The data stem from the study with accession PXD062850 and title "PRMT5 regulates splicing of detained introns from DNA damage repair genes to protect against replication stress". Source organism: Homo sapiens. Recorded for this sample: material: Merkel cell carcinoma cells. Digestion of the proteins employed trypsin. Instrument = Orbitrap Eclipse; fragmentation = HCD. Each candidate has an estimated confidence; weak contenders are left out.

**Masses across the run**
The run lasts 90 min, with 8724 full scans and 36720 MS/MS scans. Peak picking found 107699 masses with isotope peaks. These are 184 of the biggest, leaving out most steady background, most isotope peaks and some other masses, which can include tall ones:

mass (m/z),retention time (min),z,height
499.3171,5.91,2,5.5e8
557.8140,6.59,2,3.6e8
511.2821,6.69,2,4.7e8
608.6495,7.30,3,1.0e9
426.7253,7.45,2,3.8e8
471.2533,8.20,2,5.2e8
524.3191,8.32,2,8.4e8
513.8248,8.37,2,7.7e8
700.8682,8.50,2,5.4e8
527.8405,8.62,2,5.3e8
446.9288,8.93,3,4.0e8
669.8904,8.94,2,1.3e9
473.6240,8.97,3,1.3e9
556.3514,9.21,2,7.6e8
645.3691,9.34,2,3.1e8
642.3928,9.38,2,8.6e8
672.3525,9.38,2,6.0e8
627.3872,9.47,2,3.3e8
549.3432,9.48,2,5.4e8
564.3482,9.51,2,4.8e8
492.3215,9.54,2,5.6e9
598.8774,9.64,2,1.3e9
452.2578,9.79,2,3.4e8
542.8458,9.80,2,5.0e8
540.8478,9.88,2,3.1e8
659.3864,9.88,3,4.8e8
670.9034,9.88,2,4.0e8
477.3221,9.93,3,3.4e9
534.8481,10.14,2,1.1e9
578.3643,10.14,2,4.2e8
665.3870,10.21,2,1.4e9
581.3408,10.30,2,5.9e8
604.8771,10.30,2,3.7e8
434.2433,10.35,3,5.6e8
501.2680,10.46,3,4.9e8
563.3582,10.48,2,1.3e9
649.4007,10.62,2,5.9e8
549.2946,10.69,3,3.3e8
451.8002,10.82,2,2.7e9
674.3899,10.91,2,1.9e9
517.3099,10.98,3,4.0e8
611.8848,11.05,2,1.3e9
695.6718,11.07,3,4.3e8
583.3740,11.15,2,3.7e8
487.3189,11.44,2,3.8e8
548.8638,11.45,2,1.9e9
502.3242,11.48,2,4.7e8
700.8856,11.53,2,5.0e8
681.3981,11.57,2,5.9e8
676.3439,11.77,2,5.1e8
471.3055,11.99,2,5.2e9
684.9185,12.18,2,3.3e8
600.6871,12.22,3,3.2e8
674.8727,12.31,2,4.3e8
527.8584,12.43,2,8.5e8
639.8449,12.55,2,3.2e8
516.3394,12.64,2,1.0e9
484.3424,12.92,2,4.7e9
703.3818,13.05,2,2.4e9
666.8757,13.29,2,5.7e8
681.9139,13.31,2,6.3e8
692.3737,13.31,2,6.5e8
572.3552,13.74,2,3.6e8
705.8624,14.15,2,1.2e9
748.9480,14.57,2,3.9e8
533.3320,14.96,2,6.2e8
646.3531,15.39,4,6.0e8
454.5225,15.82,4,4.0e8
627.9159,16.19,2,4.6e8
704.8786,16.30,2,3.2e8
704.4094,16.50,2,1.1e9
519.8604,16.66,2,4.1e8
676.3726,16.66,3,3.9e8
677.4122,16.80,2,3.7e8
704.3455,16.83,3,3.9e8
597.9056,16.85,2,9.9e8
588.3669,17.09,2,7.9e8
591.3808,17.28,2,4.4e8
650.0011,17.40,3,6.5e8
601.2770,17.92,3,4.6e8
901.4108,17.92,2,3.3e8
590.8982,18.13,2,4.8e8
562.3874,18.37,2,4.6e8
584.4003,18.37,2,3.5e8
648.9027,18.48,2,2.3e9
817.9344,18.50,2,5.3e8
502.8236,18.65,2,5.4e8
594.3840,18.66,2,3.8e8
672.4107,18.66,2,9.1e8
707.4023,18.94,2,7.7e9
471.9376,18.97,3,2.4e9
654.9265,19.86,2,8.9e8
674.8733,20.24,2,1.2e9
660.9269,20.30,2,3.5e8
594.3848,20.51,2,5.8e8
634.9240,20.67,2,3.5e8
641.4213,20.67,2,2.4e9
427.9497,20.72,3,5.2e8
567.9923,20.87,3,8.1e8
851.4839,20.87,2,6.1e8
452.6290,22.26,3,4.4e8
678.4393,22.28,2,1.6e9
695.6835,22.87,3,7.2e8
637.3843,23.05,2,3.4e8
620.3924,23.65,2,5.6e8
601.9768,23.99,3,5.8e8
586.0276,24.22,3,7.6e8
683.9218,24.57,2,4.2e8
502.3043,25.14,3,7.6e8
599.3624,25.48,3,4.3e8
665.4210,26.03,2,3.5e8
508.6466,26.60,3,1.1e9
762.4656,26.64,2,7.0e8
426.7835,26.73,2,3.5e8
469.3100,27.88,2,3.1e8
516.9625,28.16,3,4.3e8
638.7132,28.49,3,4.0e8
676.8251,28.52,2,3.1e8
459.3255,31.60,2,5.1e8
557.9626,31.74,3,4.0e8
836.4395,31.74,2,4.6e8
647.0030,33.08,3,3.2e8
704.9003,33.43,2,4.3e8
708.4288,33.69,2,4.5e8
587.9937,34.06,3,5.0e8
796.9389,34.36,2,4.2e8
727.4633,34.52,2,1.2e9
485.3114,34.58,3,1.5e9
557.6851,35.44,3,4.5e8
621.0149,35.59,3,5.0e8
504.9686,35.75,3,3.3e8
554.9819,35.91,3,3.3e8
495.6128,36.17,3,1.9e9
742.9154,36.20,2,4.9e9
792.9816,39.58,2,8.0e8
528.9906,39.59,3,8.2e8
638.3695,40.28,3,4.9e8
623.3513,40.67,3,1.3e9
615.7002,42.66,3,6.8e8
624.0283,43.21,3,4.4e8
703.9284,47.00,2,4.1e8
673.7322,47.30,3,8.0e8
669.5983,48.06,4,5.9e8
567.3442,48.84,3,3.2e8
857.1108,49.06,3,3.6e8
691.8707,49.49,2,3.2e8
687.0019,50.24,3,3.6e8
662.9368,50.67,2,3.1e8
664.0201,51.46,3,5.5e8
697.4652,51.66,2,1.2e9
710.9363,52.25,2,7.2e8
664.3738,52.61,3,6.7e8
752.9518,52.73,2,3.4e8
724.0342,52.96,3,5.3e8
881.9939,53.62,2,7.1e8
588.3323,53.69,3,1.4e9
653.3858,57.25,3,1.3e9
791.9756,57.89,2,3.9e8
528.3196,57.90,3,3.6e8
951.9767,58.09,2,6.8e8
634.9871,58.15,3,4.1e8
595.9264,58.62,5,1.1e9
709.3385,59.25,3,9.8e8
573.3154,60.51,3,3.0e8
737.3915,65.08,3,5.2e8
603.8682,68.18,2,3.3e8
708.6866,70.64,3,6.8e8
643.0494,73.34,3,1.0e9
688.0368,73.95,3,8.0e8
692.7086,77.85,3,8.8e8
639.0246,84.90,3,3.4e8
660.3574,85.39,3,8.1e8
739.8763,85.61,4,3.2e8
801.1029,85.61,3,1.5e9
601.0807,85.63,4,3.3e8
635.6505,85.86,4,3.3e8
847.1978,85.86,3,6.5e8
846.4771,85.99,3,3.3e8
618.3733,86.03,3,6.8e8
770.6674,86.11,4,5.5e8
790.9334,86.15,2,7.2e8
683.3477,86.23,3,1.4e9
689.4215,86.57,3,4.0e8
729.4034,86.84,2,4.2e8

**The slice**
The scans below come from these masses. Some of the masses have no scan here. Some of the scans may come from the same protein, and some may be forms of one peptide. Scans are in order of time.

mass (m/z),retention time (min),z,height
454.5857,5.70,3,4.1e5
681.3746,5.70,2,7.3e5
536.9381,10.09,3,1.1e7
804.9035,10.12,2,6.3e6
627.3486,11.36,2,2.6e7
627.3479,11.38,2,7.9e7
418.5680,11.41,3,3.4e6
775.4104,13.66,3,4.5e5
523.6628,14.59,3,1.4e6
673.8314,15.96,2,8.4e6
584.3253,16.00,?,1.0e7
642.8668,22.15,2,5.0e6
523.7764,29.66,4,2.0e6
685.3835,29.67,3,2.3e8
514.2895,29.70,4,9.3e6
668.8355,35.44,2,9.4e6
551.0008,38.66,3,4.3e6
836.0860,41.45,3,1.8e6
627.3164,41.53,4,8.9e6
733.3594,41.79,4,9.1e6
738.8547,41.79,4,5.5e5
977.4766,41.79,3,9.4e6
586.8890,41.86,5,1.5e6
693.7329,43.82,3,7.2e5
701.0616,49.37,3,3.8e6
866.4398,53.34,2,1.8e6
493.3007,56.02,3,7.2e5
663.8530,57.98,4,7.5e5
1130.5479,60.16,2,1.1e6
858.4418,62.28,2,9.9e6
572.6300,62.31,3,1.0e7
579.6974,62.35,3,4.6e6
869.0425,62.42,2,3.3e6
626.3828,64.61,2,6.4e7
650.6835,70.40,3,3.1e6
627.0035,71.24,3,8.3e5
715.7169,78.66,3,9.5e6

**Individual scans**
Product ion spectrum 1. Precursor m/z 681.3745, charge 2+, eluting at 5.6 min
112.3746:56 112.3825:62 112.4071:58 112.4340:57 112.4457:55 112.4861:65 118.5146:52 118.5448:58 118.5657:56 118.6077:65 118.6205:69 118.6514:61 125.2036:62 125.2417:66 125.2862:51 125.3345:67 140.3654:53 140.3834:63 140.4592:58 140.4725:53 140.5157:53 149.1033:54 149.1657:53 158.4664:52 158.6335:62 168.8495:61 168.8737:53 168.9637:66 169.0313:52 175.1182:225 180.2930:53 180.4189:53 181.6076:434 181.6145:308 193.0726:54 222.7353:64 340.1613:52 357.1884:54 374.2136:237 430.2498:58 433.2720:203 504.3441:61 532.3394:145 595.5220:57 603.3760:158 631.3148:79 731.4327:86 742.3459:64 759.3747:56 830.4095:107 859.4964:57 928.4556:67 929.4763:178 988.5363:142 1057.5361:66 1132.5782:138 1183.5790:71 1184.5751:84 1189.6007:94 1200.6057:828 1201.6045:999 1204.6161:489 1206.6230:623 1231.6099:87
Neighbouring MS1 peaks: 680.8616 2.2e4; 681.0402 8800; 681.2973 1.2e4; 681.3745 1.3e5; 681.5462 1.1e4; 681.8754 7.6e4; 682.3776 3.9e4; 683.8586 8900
Ions assigned:
175.1182: y(1)
374.2136: y(3)
631.3148: y(5)
759.3747: y(6)
830.4095: y(7)
929.4763: y(8)
433.2720: b(1)
532.3394: b(2)
603.3760: b(3)
731.4327: b(4)
859.4964: b(5)
988.5363: b(6)
357.1884: y(3)-17
742.3459: y(6)-17
504.3441: a(2)
Best candidate: [+304.2071]-QVAQQEAQR, almost certain
Protein: Prohibitin-2 (PHB2, Q99623)

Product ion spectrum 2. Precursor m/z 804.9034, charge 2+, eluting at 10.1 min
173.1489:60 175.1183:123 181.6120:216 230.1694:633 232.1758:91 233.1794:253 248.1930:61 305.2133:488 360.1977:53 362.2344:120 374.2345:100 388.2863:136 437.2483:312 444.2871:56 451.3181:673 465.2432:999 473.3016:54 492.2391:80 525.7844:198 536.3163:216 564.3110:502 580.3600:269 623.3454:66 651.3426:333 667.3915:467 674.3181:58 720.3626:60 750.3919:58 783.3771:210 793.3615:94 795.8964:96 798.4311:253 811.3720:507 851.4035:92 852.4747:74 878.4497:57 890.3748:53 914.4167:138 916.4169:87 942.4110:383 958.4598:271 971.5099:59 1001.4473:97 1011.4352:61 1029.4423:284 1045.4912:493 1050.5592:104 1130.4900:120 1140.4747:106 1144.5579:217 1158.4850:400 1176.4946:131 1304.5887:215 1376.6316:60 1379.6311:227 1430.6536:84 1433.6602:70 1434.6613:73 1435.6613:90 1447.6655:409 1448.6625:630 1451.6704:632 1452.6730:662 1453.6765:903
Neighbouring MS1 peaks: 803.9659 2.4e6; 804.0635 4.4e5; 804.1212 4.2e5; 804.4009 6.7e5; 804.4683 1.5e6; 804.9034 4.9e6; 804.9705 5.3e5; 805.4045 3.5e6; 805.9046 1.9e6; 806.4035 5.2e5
Ions assigned:
451.3181: y(1)
580.3600: y(2)
667.3915: y(3)
798.4311: y(4)
958.4598: y(5)
1045.4912: y(6)
1144.5579: y(7)
465.2432: b(1)
564.3110: b(2)
651.3426: b(3)
811.3720: b(4)
942.4110: b(5)
1029.4423: b(6)
1158.4850: b(7)
793.3615: b(4)-18
1011.4352: b(6)-18
1140.4747: b(7)-18
437.2483: a(1)
536.3163: a(2)
623.3454: a(3)
783.3771: a(4)
914.4167: a(5)
1001.4473: a(6)
1130.4900: a(7)
795.8964: precursor-18^2
305.2133: tag ion
Best candidate: [+304.2071]-C[+57.0215]VSC[+57.0215]MSEK[+304.2071], almost certain
Protein: Nuclear pore complex protein Nup153 (NUP153, P49790)

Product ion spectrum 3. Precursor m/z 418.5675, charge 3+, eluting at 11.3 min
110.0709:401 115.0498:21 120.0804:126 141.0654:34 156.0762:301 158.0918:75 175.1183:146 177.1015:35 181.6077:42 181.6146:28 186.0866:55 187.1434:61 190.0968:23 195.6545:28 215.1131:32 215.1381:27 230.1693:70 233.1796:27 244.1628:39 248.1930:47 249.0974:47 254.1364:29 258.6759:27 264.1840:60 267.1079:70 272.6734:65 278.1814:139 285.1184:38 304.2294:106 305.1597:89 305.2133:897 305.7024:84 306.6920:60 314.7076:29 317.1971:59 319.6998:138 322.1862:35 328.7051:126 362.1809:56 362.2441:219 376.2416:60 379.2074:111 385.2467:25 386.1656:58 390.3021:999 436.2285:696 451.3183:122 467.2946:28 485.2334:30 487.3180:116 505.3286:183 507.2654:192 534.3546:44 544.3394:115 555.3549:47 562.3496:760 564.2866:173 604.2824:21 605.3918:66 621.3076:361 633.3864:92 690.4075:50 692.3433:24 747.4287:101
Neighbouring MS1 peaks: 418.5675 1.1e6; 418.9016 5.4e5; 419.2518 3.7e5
Ions assigned:
175.1183: y(1)
322.1862: y(2)
379.2074: y(3)
436.2285: y(4)
507.2654: y(5)
254.1364: y(5)^2
564.2866: y(6)
621.3076: y(7)
692.3433: y(8)
505.3286: b(2)
562.3496: b(3)
633.3864: b(4)
690.4075: b(5)
747.4287: b(6)
158.0918: y(1)-17
305.1597: y(2)-17
362.1809: y(3)-17
604.2824: y(7)-17
487.3180: b(2)-18
544.3394: b(3)-18
390.3021: a(1)
534.3546: a(3)
605.3918: a(4)
115.0498: int. GG
186.0866: int. GAG
120.0804: immonium F
305.2133: tag ion
Best candidate: [+304.2071]-LSGAGGAGGFR, almost certain
Protein: Alpha-internexin (INA, Q16352)

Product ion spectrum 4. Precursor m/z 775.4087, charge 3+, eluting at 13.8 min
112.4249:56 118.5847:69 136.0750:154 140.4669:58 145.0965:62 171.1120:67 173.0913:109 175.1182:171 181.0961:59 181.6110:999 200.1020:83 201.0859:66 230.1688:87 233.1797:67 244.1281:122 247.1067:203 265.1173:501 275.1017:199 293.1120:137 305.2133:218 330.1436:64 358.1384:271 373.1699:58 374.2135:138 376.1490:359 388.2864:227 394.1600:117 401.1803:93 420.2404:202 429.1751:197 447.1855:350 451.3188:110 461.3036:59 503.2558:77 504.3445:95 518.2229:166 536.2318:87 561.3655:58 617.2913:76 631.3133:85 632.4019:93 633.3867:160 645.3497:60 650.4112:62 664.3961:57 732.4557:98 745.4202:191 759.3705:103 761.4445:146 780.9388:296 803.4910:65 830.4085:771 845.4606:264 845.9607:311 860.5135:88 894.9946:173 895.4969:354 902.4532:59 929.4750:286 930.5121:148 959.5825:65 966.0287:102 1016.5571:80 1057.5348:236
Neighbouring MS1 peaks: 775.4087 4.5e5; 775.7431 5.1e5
Relative to scan 1, this peptide measures about 962.47 Da heavier. Shared peaks include scan 1's y(1), y(3), y(5), y(6), y(7) and y(8).
Ions assigned:
175.1182: y(1)
374.2135: y(3)
503.2558: y(4)
631.3133: y(5)
759.3705: y(6)
830.4085: y(7)
929.4750: y(8)
1057.5348: y(9)
745.4202: y(10)^2
780.9388: y(11)^2
845.4606: y(12)^2
894.9946: y(13)^2
930.5121: y(14)^2
966.0287: y(15)^2
1016.5571: y(16)^2
293.1120: b(2)
394.1600: b(3)
536.2318: b(5)
275.1017: b(2)-18
376.1490: b(3)-18
447.1855: b(4)-18
518.2229: b(5)-18
617.2913: b(6)-18
265.1173: a(2)
145.0965: int. TA-28
171.1120: int. AV
173.0913: int. TA
200.1020: int. AQ
201.0859: int. EA
244.1281: int. TAA
504.3445: int. AK[+304.2071]
561.3655: int. K[+304.2071]Q
632.4019: int. AK[+304.2071]Q
633.3867: int. EAK[+304.2071]
732.4557: int. VEAK[+304.2071]
761.4445: int. EAK[+304.2071]Q
136.0750: immonium Y
305.2133: tag ion
845.9607: y(12)^2 isotope
895.4969: y(13)^2 isotope
Best candidate: EYTAAVEAK[+304.2071]QVAQQEAQR, almost certain
Protein: Prohibitin-2 (PHB2, Q99623)

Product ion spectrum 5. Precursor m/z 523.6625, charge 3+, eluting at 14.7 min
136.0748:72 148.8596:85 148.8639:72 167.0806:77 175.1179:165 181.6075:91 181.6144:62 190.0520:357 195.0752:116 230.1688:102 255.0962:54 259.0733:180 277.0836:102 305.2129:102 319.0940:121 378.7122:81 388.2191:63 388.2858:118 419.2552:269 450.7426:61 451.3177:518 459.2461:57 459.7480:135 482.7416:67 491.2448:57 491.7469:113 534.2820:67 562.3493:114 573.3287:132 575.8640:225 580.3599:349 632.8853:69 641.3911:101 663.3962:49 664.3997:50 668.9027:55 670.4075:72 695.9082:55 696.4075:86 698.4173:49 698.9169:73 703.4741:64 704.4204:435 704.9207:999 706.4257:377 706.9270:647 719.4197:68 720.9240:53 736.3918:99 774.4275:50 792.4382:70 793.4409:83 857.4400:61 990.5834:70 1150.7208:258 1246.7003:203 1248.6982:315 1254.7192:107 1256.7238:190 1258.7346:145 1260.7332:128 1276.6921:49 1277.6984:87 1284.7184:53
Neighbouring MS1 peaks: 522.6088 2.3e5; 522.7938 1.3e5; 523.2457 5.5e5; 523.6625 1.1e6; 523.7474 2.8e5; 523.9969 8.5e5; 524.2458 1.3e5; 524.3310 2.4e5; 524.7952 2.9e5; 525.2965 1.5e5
Ions assigned:
175.1179: y(1)
1150.7208: y(7)
575.8640: y(7)^2
419.2552: b(1)
573.3287: b(3)
736.3918: b(4)
641.3911: b(6)^2
703.4741: y(3)-17
136.0748: immonium Y
305.2129: tag ion
Best candidate: [+304.2071]-NPGYIK[+304.2071]LR, almost certain
Protein: Prohibitin-2 (PHB2, Q99623)

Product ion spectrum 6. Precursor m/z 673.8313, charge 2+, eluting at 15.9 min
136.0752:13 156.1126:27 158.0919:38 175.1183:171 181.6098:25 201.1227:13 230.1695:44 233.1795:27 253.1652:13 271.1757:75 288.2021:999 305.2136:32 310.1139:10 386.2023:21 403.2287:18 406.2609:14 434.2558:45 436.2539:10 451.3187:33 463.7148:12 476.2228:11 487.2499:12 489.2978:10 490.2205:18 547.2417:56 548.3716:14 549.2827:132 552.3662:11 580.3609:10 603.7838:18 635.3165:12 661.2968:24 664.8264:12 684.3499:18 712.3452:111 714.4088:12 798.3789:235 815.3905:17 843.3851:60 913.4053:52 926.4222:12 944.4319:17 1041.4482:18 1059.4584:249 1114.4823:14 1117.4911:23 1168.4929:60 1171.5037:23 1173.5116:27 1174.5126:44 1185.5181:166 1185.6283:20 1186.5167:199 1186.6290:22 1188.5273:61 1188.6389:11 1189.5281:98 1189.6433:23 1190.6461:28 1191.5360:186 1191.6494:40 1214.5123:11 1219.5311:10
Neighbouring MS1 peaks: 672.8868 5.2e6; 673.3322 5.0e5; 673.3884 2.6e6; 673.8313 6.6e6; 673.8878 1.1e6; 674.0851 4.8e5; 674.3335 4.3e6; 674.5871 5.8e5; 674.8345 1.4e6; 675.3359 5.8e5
Ions assigned:
175.1183: y(1)
288.2021: y(2)
403.2287: y(3)
635.3165: y(5)
798.3789: y(6)
913.4053: y(7)
434.2558: b(1)
549.2827: b(2)
712.3452: b(3)
843.3851: b(4)
944.4319: b(5)
1059.4584: b(6)
158.0919: y(1)-17
271.1757: y(2)-17
386.2023: y(3)-17
487.2499: y(4)-17
926.4222: b(5)-18
1041.4482: b(6)-18
406.2609: a(1)
684.3499: a(3)
815.3905: a(4)
664.8264: precursor-18^2
136.0752: immonium Y
305.2136: tag ion
Best candidate: [+304.2071]-EDYMTDLR, almost certain
Protein: Transmembrane protein 209 (TMEM209, Q96SK2)

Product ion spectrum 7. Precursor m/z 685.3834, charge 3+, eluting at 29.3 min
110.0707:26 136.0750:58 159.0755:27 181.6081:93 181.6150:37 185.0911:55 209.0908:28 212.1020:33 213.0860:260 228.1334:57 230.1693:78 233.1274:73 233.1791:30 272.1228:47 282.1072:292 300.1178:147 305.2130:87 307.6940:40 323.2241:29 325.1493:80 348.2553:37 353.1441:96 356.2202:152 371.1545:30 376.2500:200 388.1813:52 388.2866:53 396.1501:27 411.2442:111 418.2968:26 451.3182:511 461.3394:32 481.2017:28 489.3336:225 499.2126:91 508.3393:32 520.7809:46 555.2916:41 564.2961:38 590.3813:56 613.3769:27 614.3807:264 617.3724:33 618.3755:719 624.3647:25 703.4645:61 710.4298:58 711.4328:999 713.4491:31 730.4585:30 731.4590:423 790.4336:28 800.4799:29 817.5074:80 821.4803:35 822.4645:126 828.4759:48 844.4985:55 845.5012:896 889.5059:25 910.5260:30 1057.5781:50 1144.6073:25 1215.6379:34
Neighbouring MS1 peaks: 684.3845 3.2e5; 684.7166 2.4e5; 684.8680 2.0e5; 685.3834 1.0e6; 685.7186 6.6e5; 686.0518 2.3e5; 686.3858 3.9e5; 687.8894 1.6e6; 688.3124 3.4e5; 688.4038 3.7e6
Ions assigned:
451.3182: y(1)
614.3807: y(2)
307.6940: y(2)^2
711.4328: y(3)
356.2202: y(3)^2
910.5260: y(5)
376.2500: b(1)
489.3336: b(2)
618.3755: b(3)
731.4590: b(4)
845.5012: b(5)
1057.5781: b(7)
1144.6073: b(8)
1215.6379: b(9)
821.4803: y(4)-18
822.4645: y(4)-17
713.4491: b(4)-18
828.4759: b(5)-17
348.2553: a(1)
461.3394: a(2)
590.3813: a(3)
703.4645: a(4)
817.5074: a(5)
159.0755: int. SA
185.0911: int. PD-28
212.1020: int. NP
213.0860: int. PD
228.1334: int. IN
282.1072: int. PDS-18
300.1178: int. PDS
371.1545: int. PDSA
499.2126: int. PDSAQ
136.0750: immonium Y
305.2130: tag ion
Best candidate: [+304.2071]-AIEINPDSAQPYK[+304.2071], almost certain
Protein: Hsc70-interacting protein (ST13, P50502) (or a close relative)

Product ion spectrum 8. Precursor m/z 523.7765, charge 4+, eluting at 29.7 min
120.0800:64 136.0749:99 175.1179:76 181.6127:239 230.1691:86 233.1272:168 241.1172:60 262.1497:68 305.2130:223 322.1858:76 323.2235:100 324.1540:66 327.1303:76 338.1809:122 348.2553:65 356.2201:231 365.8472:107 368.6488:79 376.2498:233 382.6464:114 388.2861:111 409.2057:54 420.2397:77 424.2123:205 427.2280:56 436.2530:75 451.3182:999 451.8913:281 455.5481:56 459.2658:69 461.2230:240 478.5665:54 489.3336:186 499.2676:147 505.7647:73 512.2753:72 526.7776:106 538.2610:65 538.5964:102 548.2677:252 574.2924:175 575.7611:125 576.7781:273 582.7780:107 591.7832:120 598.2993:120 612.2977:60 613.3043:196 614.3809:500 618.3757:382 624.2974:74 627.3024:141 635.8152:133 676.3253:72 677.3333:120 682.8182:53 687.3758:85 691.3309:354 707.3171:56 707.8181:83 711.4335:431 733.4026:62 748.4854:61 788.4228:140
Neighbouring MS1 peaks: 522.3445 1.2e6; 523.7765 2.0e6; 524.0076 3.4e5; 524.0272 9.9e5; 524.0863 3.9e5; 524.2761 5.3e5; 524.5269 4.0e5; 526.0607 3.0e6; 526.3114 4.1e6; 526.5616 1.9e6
Against scan 7, the neutral mass is about 37.95 Da heavier. Shared peaks include that scan's b(1), b(2), b(3), y(1), y(2), y(3) and y(3)^2.
Ions assigned:
451.3182: y(1)
614.3809: y(2)
711.4335: y(3)
356.2201: y(3)^2
624.2974: y(8)^2
376.2498: b(1)
489.3336: b(2)
618.3757: b(3)
348.2553: a(1)
136.0749: immonium Y
305.2130: tag ion
Best candidate: [+304.2071]-AIEINPDSAQPYK[+304.2071] with a calcium ion in place of two protons (+37.947 Da) (unlocalised), highly likely
Protein: Hsc70-interacting protein (ST13, P50502) (or a close relative)

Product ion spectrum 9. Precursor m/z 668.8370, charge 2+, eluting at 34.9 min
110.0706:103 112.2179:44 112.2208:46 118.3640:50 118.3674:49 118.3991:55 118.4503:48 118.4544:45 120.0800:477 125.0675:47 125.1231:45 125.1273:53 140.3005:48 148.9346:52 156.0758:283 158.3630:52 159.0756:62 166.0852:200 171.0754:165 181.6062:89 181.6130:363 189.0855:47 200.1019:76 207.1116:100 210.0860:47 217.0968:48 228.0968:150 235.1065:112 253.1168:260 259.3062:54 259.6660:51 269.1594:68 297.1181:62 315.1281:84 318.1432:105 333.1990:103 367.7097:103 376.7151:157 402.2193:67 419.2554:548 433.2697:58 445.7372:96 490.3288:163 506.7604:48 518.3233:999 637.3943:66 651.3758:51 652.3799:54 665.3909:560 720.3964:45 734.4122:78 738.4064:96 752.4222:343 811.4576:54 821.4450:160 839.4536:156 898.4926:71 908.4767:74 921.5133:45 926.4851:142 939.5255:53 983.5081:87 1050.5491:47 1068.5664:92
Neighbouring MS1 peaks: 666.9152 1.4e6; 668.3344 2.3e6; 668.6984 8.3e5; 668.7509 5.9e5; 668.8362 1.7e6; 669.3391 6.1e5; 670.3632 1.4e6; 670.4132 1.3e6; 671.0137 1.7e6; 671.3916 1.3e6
Ions assigned:
166.0852: y(1)
253.1168: y(2)
419.2554: b(1)
518.3233: b(2)
665.3909: b(3)
752.4222: b(4)
839.4536: b(5)
926.4851: b(6)
983.5081: b(7)
235.1065: y(2)-18
734.4122: b(4)-18
821.4450: b(5)-18
908.4767: b(6)-18
490.3288: a(2)
637.3943: a(3)
811.4576: a(5)
898.4926: a(6)
159.0756: int. GT
171.0754: int. TS-18
189.0855: int. TS
120.0800: immonium F
Best candidate: [+304.2071]-NVFSSSGTSF, almost certain
Protein: Nuclear pore complex protein Nup153 (NUP153, P49790)

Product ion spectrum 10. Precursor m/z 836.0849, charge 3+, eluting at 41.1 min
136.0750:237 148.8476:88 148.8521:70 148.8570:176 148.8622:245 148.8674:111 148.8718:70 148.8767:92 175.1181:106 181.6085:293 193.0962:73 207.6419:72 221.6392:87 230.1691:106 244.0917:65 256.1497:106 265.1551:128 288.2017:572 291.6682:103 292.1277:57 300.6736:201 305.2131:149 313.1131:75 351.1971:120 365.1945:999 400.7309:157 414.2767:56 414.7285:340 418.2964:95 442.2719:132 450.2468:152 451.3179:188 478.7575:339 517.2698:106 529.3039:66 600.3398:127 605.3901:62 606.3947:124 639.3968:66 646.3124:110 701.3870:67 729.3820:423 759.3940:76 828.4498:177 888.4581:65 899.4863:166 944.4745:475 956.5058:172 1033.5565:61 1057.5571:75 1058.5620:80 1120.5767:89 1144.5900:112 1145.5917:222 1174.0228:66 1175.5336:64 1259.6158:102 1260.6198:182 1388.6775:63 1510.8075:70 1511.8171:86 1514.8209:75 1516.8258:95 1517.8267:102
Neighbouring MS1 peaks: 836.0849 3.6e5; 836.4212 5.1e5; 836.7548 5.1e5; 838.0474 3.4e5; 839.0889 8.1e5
Ions assigned:
175.1181: y(1)
288.2017: y(2)
517.2698: y(4)
646.3124: y(5)
759.3940: y(6)
944.4745: y(8)
1057.5571: y(9)
1144.5900: y(10)
1259.6158: y(11)
442.2719: b(1)
221.6392: b(1)^2
529.3039: b(2)
265.1551: b(2)^2
600.3398: b(3)
300.6736: b(3)^2
729.3820: b(4)
365.1945: b(4)^2
828.4498: b(5)
414.7285: b(5)^2
899.4863: b(6)
450.2468: b(6)^2
956.5058: b(7)
478.7575: b(7)^2
256.1497: b(2)-18^2
291.6682: b(3)-18^2
414.2767: a(1)
701.3870: a(4)
244.0917: int. QD
292.1277: int. YQ
136.0750: immonium Y
305.2131: tag ion
1058.5620: y(9) isotope
Best candidate: [+304.2071]-HSAEVAGYQDSIGQLENDLR, almost certain
Protein: Alpha-internexin (INA, Q16352)

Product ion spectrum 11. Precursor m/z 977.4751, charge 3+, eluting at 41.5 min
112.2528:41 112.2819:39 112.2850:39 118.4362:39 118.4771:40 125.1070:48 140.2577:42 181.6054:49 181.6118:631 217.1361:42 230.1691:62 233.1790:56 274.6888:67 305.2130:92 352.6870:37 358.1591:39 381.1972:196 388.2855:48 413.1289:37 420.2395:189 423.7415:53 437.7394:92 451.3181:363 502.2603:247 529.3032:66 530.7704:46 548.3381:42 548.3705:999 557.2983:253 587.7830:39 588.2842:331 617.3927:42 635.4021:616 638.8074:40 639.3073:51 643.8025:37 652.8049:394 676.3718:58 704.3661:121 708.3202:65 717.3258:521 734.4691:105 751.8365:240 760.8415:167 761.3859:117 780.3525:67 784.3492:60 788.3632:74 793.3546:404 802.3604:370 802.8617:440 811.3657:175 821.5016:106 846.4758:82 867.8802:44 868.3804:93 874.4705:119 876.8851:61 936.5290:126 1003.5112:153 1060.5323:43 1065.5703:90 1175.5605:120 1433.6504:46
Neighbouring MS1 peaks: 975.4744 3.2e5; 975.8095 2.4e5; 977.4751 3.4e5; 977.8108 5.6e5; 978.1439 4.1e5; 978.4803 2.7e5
Ions assigned:
451.3181: y(1)
548.3705: y(2)
274.6888: y(2)^2
635.4021: y(3)
734.4691: y(4)
821.5016: y(5)
936.5290: y(6)
1065.5703: y(7)
420.2395: b(1)
557.2983: b(2)
704.3661: b(3)
352.6870: b(3)^2
761.3859: b(4)
381.1972: b(4)^2
874.4705: b(5)
437.7394: b(5)^2
1003.5112: b(6)
502.2603: b(6)^2
1060.5323: b(7)
530.7704: b(7)^2
1175.5605: b(8)
588.2842: b(8)^2
652.8049: b(9)^2
1433.6504: b(10)
717.3258: b(10)^2
760.8415: b(11)^2
811.3657: b(12)^2
876.8851: b(13)^2
617.3927: y(3)-18
643.8025: b(9)-18^2
708.3202: b(10)-18^2
751.8365: b(11)-18^2
802.3604: b(12)-18^2
867.8802: b(13)-18^2
529.3032: a(2)
676.3718: a(3)
846.4758: a(5)
358.1591: int. LED
305.2130: tag ion
802.8617: b(12)-18^2 isotope
Best candidate: [+304.2071]-DHFGLEGDEESTMLEDSVSPK[+304.2071], almost certain
Protein: Talin-1 (TLN1, Q9Y490)

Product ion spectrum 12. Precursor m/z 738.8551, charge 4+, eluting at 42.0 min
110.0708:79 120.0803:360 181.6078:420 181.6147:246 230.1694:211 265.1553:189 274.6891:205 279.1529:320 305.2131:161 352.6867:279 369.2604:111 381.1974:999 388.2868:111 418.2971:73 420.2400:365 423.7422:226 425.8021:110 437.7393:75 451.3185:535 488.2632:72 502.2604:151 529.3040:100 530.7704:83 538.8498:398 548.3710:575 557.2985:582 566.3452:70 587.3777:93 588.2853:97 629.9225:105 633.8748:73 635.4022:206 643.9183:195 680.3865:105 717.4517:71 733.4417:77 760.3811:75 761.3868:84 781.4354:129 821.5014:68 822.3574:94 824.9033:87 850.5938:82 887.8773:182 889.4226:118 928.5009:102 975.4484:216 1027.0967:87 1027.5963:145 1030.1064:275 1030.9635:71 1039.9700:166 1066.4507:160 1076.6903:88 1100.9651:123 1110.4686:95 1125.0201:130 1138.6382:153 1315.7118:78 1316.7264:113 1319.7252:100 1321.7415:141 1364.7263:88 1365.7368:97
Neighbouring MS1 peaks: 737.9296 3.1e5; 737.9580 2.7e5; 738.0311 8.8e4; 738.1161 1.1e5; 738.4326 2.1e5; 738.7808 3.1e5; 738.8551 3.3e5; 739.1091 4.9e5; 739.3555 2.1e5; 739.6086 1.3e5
Ions assigned: none
Best candidate: not identified

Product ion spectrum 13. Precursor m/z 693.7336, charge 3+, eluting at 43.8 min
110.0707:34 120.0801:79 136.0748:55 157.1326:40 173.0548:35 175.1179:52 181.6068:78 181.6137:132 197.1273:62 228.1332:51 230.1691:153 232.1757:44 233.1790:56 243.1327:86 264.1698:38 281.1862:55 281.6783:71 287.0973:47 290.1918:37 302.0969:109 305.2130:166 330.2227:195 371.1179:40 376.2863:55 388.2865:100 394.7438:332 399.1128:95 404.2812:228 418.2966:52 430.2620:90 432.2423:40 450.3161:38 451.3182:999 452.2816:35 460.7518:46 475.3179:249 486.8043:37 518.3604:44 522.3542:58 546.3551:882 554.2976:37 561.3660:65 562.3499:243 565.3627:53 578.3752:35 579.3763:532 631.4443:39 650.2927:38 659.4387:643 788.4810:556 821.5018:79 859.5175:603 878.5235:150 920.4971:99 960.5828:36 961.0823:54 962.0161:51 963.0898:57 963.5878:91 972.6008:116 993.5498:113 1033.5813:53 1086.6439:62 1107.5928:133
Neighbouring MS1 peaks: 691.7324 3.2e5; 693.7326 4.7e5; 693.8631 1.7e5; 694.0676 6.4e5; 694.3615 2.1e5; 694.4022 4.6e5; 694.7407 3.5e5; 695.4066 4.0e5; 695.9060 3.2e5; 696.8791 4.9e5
Ions assigned:
451.3182: y(1)
579.3763: y(2)
290.1918: y(2)^2
821.5018: y(4)
878.5235: y(5)
993.5498: y(6)
1107.5928: y(7)
554.2976: y(7)^2
404.2812: b(1)
475.3179: b(2)
546.3551: b(3)
659.4387: b(4)
788.4810: b(5)
859.5175: b(6)
972.6008: b(7)
1086.6439: b(8)
561.3660: y(2)-18
562.3499: y(2)-17
281.6783: y(2)-17^2
376.2863: a(1)
518.3604: a(3)
631.4443: a(4)
173.0548: int. DG
228.1332: int. LN
243.1327: int. IE
287.0973: int. NDG
302.0969: int. DGE
305.2130: tag ion
Best candidate: [+304.2071]-VAAIEALNDGELQK[+304.2071], almost certain
Protein: Hsc70-interacting protein (ST13, P50502) (or a close relative)

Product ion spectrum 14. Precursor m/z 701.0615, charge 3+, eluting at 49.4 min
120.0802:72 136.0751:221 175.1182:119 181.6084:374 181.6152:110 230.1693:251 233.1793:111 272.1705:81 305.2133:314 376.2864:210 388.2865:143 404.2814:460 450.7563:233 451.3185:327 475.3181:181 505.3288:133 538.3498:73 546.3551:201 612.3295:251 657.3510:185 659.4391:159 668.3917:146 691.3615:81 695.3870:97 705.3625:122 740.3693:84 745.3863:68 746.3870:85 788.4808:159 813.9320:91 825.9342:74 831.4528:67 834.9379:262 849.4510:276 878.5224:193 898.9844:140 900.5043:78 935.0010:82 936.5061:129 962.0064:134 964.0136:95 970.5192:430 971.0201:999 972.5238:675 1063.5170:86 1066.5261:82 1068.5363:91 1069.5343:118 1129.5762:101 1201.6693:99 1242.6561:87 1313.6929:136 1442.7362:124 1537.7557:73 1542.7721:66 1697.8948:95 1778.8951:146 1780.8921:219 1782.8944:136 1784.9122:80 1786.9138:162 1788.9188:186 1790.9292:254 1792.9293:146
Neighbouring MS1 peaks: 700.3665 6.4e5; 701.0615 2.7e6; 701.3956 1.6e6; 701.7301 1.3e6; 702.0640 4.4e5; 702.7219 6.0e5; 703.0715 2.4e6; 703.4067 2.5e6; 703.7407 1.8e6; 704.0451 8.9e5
Against scan 13, this peptide measures about 21.98 Da heavier. Shared peaks include that scan's b(1), b(2), b(3), b(4), b(5) and y(1). Shifted by that mass: that scan's y(5) to 900.5043, y(7) to 1129.5762.
Ions assigned:
451.3185: y(1)
900.5043: y(5)
450.7563: y(5)^2
1129.5762: y(7)
1242.6561: y(8)
1313.6929: y(9)
657.3510: y(9)^2
1442.7362: y(10)
813.9320: y(12)^2
1697.8948: y(13)
849.4510: y(13)^2
404.2814: b(1)
475.3181: b(2)
546.3551: b(3)
659.4391: b(4)
788.4808: b(5)
1201.6693: b(9)
376.2864: a(1)
695.3870: precursor-17^3
305.2133: tag ion
Best candidate: [+304.2071]-VAAIEALNDGELQK[+304.2071] and a sodium ion in place of a proton (+21.982 Da), position not fixed by the fragments, highly likely
Protein: Hsc70-interacting protein (ST13, P50502) (or a close relative)

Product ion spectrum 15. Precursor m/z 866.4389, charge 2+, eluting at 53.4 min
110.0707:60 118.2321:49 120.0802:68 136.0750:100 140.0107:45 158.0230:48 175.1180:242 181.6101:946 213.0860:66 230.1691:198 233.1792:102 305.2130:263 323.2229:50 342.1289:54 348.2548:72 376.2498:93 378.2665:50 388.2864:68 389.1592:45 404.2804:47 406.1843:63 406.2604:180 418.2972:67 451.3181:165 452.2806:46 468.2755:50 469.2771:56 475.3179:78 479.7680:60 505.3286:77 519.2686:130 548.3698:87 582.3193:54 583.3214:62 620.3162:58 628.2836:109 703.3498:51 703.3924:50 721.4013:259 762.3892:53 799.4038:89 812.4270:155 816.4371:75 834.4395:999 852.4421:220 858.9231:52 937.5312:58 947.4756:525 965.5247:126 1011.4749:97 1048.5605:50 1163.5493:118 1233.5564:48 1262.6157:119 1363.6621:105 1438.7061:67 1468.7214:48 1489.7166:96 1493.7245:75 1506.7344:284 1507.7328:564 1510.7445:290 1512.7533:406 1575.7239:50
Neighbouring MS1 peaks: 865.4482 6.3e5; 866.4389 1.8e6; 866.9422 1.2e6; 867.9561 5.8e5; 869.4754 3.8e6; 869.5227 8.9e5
Ions assigned:
175.1180: y(1)
406.1843: y(3)
519.2686: y(4)
620.3162: y(5)
1011.4749: y(8)
406.2604: b(1)
505.3286: b(2)
721.4013: b(4)
852.4421: b(5)
965.5247: b(6)
389.1592: y(3)-17
703.3498: y(6)-64
816.4371: y(7)-64
947.4756: y(8)-64
1163.5493: y(10)-64
1262.6157: y(11)-64
703.3924: b(4)-18
834.4395: b(5)-18
1048.5605: b(7)-64
1468.7214: b(10)-18
378.2665: a(1)
937.5312: a(6)
305.2130: tag ion
Best candidate: [+304.2071]-TVTDMLM[+15.9949]TIC[+57.0215]AR, almost certain
Protein: Talin-1 (TLN1, Q9Y490)

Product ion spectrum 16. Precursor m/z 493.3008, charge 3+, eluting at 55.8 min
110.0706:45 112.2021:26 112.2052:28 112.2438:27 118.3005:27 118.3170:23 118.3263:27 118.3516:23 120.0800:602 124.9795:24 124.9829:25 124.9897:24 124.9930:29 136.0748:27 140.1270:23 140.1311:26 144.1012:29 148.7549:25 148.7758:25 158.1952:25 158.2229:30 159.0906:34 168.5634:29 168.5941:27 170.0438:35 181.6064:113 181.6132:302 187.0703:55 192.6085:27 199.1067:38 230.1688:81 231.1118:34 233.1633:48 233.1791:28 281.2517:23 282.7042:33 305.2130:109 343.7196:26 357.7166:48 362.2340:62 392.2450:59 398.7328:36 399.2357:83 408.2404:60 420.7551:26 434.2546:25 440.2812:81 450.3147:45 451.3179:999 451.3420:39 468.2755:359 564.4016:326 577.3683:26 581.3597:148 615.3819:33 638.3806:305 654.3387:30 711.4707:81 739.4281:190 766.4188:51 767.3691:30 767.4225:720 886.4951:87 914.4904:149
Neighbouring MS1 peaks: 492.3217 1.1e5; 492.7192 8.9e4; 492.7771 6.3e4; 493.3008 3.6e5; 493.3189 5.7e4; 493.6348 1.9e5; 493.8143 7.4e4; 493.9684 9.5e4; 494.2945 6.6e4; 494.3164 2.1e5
Ions assigned:
451.3179: y(1)
564.4016: y(2)
282.7042: y(2)^2
711.4707: y(3)
420.7551: y(4)^2
468.2755: b(1)
581.3597: b(2)
638.3806: b(3)
767.4225: b(4)
914.4904: b(5)
440.2812: a(1)
739.4281: a(4)
886.4951: a(5)
187.0703: int. GE
120.0800: immonium F
136.0748: immonium Y
305.2130: tag ion
Best candidate: [+304.2071]-YLGEFLK[+304.2071], highly likely
Protein: Headcase protein homolog (HECA, Q9UBI9)

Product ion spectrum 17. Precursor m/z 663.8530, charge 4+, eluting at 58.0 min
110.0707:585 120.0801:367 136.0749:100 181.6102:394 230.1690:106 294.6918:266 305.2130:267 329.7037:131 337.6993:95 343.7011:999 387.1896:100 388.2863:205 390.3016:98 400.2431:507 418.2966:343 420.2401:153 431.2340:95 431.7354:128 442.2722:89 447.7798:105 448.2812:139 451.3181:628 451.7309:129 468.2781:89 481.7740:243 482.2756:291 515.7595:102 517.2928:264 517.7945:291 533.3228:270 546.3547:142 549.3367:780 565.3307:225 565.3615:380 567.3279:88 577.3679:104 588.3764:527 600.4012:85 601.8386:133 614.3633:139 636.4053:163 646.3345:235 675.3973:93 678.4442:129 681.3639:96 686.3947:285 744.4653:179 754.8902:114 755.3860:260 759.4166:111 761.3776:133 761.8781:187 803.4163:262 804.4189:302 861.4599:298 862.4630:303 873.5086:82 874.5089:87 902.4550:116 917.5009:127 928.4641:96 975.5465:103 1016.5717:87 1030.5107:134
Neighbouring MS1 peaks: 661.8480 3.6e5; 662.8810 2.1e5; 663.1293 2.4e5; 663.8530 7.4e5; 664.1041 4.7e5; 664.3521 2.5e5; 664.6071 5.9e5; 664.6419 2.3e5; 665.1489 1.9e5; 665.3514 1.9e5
Ions assigned:
451.3181: y(1)
588.3764: y(2)
294.6918: y(2)^2
744.4653: y(4)
873.5086: y(5)
418.2966: b(1)
549.3367: b(2)
686.3947: b(3)
343.7011: b(3)^2
400.2431: b(4)^2
481.7740: b(5)^2
517.2928: b(6)^2
390.3016: a(1)
110.0707: immonium H
136.0749: immonium Y
305.2130: tag ion
482.2756: b(5)^2 isotope
517.7945: b(6)^2 isotope
874.5089: y(5) isotope
Best candidate: [+304.2071]-LMHLYAVC[+57.0215]VDC[+57.0215]LEGVHK[+304.2071], almost certain
Protein: Headcase protein homolog (HECA, Q9UBI9)

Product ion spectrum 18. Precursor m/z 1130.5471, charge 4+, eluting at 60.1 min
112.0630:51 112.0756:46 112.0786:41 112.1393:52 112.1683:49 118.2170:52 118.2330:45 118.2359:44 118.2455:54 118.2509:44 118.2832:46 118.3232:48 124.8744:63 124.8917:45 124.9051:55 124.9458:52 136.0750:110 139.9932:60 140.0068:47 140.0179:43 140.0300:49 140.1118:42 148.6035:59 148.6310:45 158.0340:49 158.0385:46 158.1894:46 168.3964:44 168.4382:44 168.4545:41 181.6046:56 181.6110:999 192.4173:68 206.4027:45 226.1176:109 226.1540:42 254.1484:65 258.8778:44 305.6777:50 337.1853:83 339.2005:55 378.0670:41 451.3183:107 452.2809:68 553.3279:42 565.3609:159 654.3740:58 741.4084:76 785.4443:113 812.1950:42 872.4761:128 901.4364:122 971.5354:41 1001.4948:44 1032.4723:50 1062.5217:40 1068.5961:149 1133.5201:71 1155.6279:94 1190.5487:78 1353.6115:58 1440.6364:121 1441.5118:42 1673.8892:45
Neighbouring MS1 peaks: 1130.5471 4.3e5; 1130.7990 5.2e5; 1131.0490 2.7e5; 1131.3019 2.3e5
Ions assigned:
451.3183: y(1)
565.3609: y(2)
785.4443: y(4)
872.4761: y(5)
971.5354: y(6)
1068.5961: y(7)
1155.6279: y(8)
452.2809: b(1)
553.3279: b(2)
654.3740: b(3)
741.4084: b(4)
901.4364: b(5)
1032.4723: b(6)
1133.5201: b(7)
1190.5487: b(8)
1353.6115: b(9)
1440.6364: b(10)
254.1484: int. PGV
339.2005: int. PQL
136.0750: immonium Y
Best candidate: [+304.2071]-FTTSC[+57.0215]MTGYSPQLQGLSSGGSGSYSPGVTYSPVSGYNK[+304.2071] selected as M+1, highly likely
Protein: Transmembrane protein 209 (TMEM209, Q96SK2)

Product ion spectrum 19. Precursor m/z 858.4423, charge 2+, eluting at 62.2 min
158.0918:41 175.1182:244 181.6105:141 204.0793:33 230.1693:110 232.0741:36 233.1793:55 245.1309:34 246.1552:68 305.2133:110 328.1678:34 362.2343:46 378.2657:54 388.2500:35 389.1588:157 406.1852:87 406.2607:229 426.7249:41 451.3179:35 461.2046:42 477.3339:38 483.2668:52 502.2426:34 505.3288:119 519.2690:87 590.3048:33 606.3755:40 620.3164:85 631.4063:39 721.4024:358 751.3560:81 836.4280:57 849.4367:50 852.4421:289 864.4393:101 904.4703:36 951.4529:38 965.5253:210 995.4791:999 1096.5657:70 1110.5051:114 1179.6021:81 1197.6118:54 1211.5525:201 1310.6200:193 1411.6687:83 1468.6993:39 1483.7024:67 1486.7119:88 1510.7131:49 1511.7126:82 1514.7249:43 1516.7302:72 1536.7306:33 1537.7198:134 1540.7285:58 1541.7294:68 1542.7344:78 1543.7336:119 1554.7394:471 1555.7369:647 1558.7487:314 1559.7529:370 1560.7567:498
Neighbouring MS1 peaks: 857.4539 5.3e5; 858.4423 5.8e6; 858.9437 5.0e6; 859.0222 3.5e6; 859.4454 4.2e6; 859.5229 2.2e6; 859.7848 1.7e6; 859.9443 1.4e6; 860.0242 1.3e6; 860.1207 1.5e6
Against scan 15, the neutral mass is about 15.99 Da lighter. The peaks in common include that scan's b(2), b(4), b(5), b(6), y(1), y(3), y(4) and y(5). Moved by the same mass: that scan's y(8) to 995.4791.
Ions assigned:
175.1182: y(1)
246.1552: y(2)
406.1852: y(3)
519.2690: y(4)
620.3164: y(5)
751.3560: y(6)
864.4393: y(7)
995.4791: y(8)
1110.5051: y(9)
1211.5525: y(10)
1310.6200: y(11)
406.2607: b(1)
505.3288: b(2)
606.3755: b(3)
721.4024: b(4)
852.4421: b(5)
965.5253: b(6)
1096.5657: b(7)
1197.6118: b(8)
158.0918: y(1)-17
389.1588: y(3)-17
502.2426: y(4)-17
1179.6021: b(8)-18
378.2657: a(1)
477.3339: a(2)
849.4367: precursor-18^2
204.0793: int. C[+57.0215]A-28
232.0741: int. C[+57.0215]A
245.1309: int. ML
461.2046: int. TDML
305.2133: tag ion
Best candidate: [+304.2071]-TVTDMLMTIC[+57.0215]AR, almost certain
Protein: Talin-1 (TLN1, Q9Y490)

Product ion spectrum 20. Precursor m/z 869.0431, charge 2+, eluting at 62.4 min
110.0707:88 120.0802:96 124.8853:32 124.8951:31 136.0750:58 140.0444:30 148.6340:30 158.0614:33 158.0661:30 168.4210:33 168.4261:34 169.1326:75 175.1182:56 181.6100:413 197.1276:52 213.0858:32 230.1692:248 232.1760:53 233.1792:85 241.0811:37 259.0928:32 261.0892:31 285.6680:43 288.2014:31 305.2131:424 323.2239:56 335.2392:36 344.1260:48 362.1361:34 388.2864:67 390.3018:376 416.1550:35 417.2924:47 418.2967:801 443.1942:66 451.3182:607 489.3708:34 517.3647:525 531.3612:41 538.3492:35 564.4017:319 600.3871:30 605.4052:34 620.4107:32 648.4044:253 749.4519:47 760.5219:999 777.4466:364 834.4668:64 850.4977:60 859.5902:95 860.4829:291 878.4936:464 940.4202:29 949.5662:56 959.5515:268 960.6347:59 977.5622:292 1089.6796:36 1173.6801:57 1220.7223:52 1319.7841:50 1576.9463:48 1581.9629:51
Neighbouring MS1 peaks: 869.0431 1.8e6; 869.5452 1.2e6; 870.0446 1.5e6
Ions assigned:
451.3182: y(1)
564.4017: y(2)
760.5219: y(4)
859.5902: y(5)
960.6347: y(6)
1089.6796: y(7)
1220.7223: y(8)
1319.7841: y(9)
418.2967: b(1)
517.3647: b(2)
648.4044: b(3)
777.4466: b(4)
878.4936: b(5)
977.5622: b(6)
1173.6801: b(8)
860.4829: b(5)-18
959.5515: b(6)-18
390.3018: a(1)
489.3708: a(2)
620.4107: a(3)
749.4519: a(4)
850.4977: a(5)
949.5662: a(6)
169.1326: int. VP-28
197.1276: int. VP
261.0892: int. ME
344.1260: int. MET-18
362.1361: int. MET
305.2131: tag ion
Best candidate: [+304.2071]-IVMETVPVLK[+304.2071], almost certain
Protein: NF-kappa-B essential modulator (IKBKG, Q9Y6K9)

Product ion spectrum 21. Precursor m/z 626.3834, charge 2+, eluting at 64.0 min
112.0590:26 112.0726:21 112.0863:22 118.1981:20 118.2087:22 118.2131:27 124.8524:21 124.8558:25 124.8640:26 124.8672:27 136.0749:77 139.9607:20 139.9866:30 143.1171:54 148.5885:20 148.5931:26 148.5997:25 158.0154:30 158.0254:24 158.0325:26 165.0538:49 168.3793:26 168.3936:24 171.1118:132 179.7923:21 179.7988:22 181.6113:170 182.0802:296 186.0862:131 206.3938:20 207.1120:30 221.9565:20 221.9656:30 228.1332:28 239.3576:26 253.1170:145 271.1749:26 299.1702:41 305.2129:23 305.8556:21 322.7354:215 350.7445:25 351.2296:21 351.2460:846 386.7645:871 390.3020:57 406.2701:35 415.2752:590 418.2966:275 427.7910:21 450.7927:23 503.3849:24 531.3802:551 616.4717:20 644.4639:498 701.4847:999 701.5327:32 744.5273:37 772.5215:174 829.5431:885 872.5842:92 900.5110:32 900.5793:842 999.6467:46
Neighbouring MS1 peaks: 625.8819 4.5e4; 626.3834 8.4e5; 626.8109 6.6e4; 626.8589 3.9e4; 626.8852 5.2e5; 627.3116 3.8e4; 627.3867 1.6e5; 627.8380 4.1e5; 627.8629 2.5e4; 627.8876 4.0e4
Ions assigned:
182.0802: y(1)
253.1170: y(2)
418.2966: b(1)
531.3802: b(2)
644.4639: b(3)
701.4847: b(4)
772.5215: b(5)
829.5431: b(6)
900.5793: b(7)
999.6467: b(8)
390.3020: a(1)
503.3849: a(2)
616.4717: a(3)
744.5273: a(5)
872.5842: a(7)
143.1171: int. LG-28
171.1118: int. LG
186.0862: int. GAG
228.1332: int. GAV
299.1702: int. LGAG
136.0749: immonium Y
305.2129: tag ion
Best candidate: [+304.2071]-LLLGAGAVAY, almost certain
Protein: Prohibitin-2 (PHB2, Q99623)

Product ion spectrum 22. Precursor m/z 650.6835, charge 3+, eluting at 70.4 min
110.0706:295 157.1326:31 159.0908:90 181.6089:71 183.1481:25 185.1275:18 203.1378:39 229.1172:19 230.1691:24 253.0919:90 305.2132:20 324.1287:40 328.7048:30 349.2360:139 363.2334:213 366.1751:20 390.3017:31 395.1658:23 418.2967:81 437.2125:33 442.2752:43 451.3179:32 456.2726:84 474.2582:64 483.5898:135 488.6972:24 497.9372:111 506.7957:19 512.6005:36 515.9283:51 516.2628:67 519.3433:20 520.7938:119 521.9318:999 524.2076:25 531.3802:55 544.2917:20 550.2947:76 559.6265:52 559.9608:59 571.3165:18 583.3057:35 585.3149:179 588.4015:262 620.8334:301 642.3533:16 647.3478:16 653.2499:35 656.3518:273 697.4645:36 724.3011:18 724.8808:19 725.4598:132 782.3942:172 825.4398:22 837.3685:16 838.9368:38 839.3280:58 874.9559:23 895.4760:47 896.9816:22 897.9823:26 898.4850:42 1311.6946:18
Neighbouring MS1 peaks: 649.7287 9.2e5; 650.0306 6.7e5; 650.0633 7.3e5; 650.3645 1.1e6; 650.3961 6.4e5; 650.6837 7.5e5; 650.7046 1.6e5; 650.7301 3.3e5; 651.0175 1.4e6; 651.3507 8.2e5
Ions assigned:
203.1378: y(2)
418.2967: b(1)
531.3802: b(2)
588.4015: b(3)
725.4598: b(4)
363.2334: b(4)^2
456.2726: b(5)^2
520.7938: b(6)^2
585.3149: b(7)^2
620.8334: b(8)^2
1311.6946: b(9)
656.3518: b(9)^2
724.8808: b(10)^2
782.3942: b(11)^2
838.9368: b(12)^2
185.1275: y(2)-18
647.3478: b(9)-18^2
390.3017: a(1)
697.4645: a(4)
229.1172: int. DL
253.0919: int. HD
324.1287: int. AHD
366.1751: int. HDL
395.1658: int. AAHD
437.2125: int. AHDL
110.0706: immonium H
159.0908: immonium W
305.2132: tag ion
Best candidate: [+304.2071]-LLGHWEEAAHDLALA, almost certain
Protein: Hsc70-interacting protein (ST13, P50502) (or a close relative)

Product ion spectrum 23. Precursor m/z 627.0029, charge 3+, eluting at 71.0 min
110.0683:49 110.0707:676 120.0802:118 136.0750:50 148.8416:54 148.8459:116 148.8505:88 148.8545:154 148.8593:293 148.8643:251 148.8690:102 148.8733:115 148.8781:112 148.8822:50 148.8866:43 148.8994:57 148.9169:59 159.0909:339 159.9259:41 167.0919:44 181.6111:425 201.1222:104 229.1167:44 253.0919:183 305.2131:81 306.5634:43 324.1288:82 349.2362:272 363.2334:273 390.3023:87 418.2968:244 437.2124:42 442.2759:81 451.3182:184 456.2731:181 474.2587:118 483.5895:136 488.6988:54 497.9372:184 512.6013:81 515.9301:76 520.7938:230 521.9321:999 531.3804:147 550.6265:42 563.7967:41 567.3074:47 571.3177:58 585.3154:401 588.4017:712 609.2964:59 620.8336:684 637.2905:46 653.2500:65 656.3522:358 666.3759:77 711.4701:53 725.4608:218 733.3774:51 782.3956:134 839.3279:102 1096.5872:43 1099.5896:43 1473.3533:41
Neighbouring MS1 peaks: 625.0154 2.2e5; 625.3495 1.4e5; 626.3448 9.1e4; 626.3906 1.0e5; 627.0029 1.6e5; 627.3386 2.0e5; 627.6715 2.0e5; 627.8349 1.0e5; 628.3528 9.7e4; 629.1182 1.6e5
Compared with scan 22, this peptide measures about 71.04 Da lighter. Recurring here: that scan's b(4), b(4)^2, b(5)^2, b(6)^2, b(7)^2, b(8)^2, b(9)^2 and b(11)^2.
Ions assigned:
418.2968: b(1)
531.3804: b(2)
588.4017: b(3)
725.4608: b(4)
363.2334: b(4)^2
456.2731: b(5)^2
520.7938: b(6)^2
585.3154: b(7)^2
620.8336: b(8)^2
656.3522: b(9)^2
782.3956: b(11)^2
390.3023: a(1)
201.1222: int. DL-28
229.1167: int. DL
253.0919: int. HD
324.1288: int. AHD
437.2124: int. AHDL
110.0707: immonium H
159.0909: immonium W
305.2131: tag ion
Best candidate: [+304.2071]-LLGHWEEAAHDLAL, almost certain
Protein: Hsc70-interacting protein (ST13, P50502) (or a close relative)

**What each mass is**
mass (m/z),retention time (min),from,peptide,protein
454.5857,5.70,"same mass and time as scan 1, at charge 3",[+304.2071]-QVAQQEAQR,PHB2
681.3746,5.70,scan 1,[+304.2071]-QVAQQEAQR,PHB2
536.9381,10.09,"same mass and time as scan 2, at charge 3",[+304.2071]-C[+57.0215]VSC[+57.0215]MSEK[+304.2071],NUP153
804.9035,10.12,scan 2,[+304.2071]-C[+57.0215]VSC[+57.0215]MSEK[+304.2071],NUP153
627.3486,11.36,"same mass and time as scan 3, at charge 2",[+304.2071]-LSGAGGAGGFR,INA
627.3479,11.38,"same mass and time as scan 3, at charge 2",[+304.2071]-LSGAGGAGGFR,INA
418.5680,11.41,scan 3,[+304.2071]-LSGAGGAGGFR,INA
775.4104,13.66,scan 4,EYTAAVEAK[+304.2071]QVAQQEAQR,PHB2
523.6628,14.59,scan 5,[+304.2071]-NPGYIK[+304.2071]LR,PHB2
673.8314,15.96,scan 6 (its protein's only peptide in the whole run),[+304.2071]-EDYMTDLR,TMEM209 (rests on one peptide)
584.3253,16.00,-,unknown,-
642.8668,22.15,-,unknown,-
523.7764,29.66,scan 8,"[+304.2071]-AIEINPDSAQPYK[+304.2071] plus a calcium ion in place of two protons (+37.947 Da), site not determined",ST13 (or a close relative)
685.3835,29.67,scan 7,[+304.2071]-AIEINPDSAQPYK[+304.2071],ST13 (or a close relative)
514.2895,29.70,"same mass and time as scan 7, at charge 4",[+304.2071]-AIEINPDSAQPYK[+304.2071],ST13 (or a close relative)
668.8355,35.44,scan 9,[+304.2071]-NVFSSSGTSF,NUP153
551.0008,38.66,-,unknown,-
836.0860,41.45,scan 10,[+304.2071]-HSAEVAGYQDSIGQLENDLR,INA
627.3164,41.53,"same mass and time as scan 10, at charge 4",[+304.2071]-HSAEVAGYQDSIGQLENDLR,INA
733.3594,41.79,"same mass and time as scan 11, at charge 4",[+304.2071]-DHFGLEGDEESTMLEDSVSPK[+304.2071],TLN1
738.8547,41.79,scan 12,unknown,-
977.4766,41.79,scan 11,[+304.2071]-DHFGLEGDEESTMLEDSVSPK[+304.2071],TLN1
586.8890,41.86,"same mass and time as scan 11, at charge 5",[+304.2071]-DHFGLEGDEESTMLEDSVSPK[+304.2071],TLN1
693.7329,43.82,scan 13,[+304.2071]-VAAIEALNDGELQK[+304.2071],ST13 (or a close relative)
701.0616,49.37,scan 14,[+304.2071]-VAAIEALNDGELQK[+304.2071] with a sodium ion in place of a proton (+21.982 Da); the site is not settled,ST13 (or a close relative)
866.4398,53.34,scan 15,[+304.2071]-TVTDMLM[+15.9949]TIC[+57.0215]AR,TLN1
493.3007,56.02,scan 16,[+304.2071]-YLGEFLK[+304.2071],HECA
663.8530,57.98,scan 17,[+304.2071]-LMHLYAVC[+57.0215]VDC[+57.0215]LEGVHK[+304.2071],HECA
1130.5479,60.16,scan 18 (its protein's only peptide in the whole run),[+304.2071]-FTTSC[+57.0215]MTGYSPQLQGLSSGGSGSYSPGVTYSPVSGYNK[+304.2071] selected as M+1,TMEM209 (rests on one peptide)
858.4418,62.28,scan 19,[+304.2071]-TVTDMLMTIC[+57.0215]AR,TLN1
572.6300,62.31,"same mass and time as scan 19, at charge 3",[+304.2071]-TVTDMLMTIC[+57.0215]AR,TLN1
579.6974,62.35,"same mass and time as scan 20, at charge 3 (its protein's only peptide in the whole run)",[+304.2071]-IVMETVPVLK[+304.2071],IKBKG (rests on one peptide)
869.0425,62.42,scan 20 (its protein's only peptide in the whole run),[+304.2071]-IVMETVPVLK[+304.2071],IKBKG (rests on one peptide)
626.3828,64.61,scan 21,[+304.2071]-LLLGAGAVAY,PHB2
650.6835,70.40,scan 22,[+304.2071]-LLGHWEEAAHDLALA,ST13 (or a close relative)
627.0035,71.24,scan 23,[+304.2071]-LLGHWEEAAHDLAL,ST13 (or a close relative)
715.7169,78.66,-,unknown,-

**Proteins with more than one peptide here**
- Scans 1, 4, 5 and 21: 4 peptides of Prohibitin-2 (PHB2, Q99623). These scans cover residues 25-34, 192-209 and 245-252 of its 299 residues.
- Scans 2 and 9: 2 peptides of Nuclear pore complex protein Nup153 (NUP153, P49790). These scans cover residues 813-820 and 1453-1462 of its 1475 residues.
- Scans 3 and 10: 2 peptides of Alpha-internexin (INA, Q16352). These scans cover residues 29-39 and 347-366 of its 499 residues.
- Scans 6 and 18: 2 peptides of Transmembrane protein 209 (TMEM209, Q96SK2). These scans cover residues 154-191 and 233-240 of its 561 residues.
- Scans 7, 8, 13, 14, 22 and 23: 4 peptides of Hsc70-interacting protein (ST13, P50502). These scans cover residues 119-132, 174-186 and 194-208 of its 369 residues. Each could also come from a close relative.
- Scans 11, 15 and 19: 2 peptides of Talin-1 (TLN1, Q9Y490). These scans cover residues 107-118 and 407-427 of its 2541 residues.
- Scans 16 and 17: 2 peptides of Headcase protein homolog (HECA, Q9UBI9). These scans cover residues 293-299 and 440-456 of its 543 residues.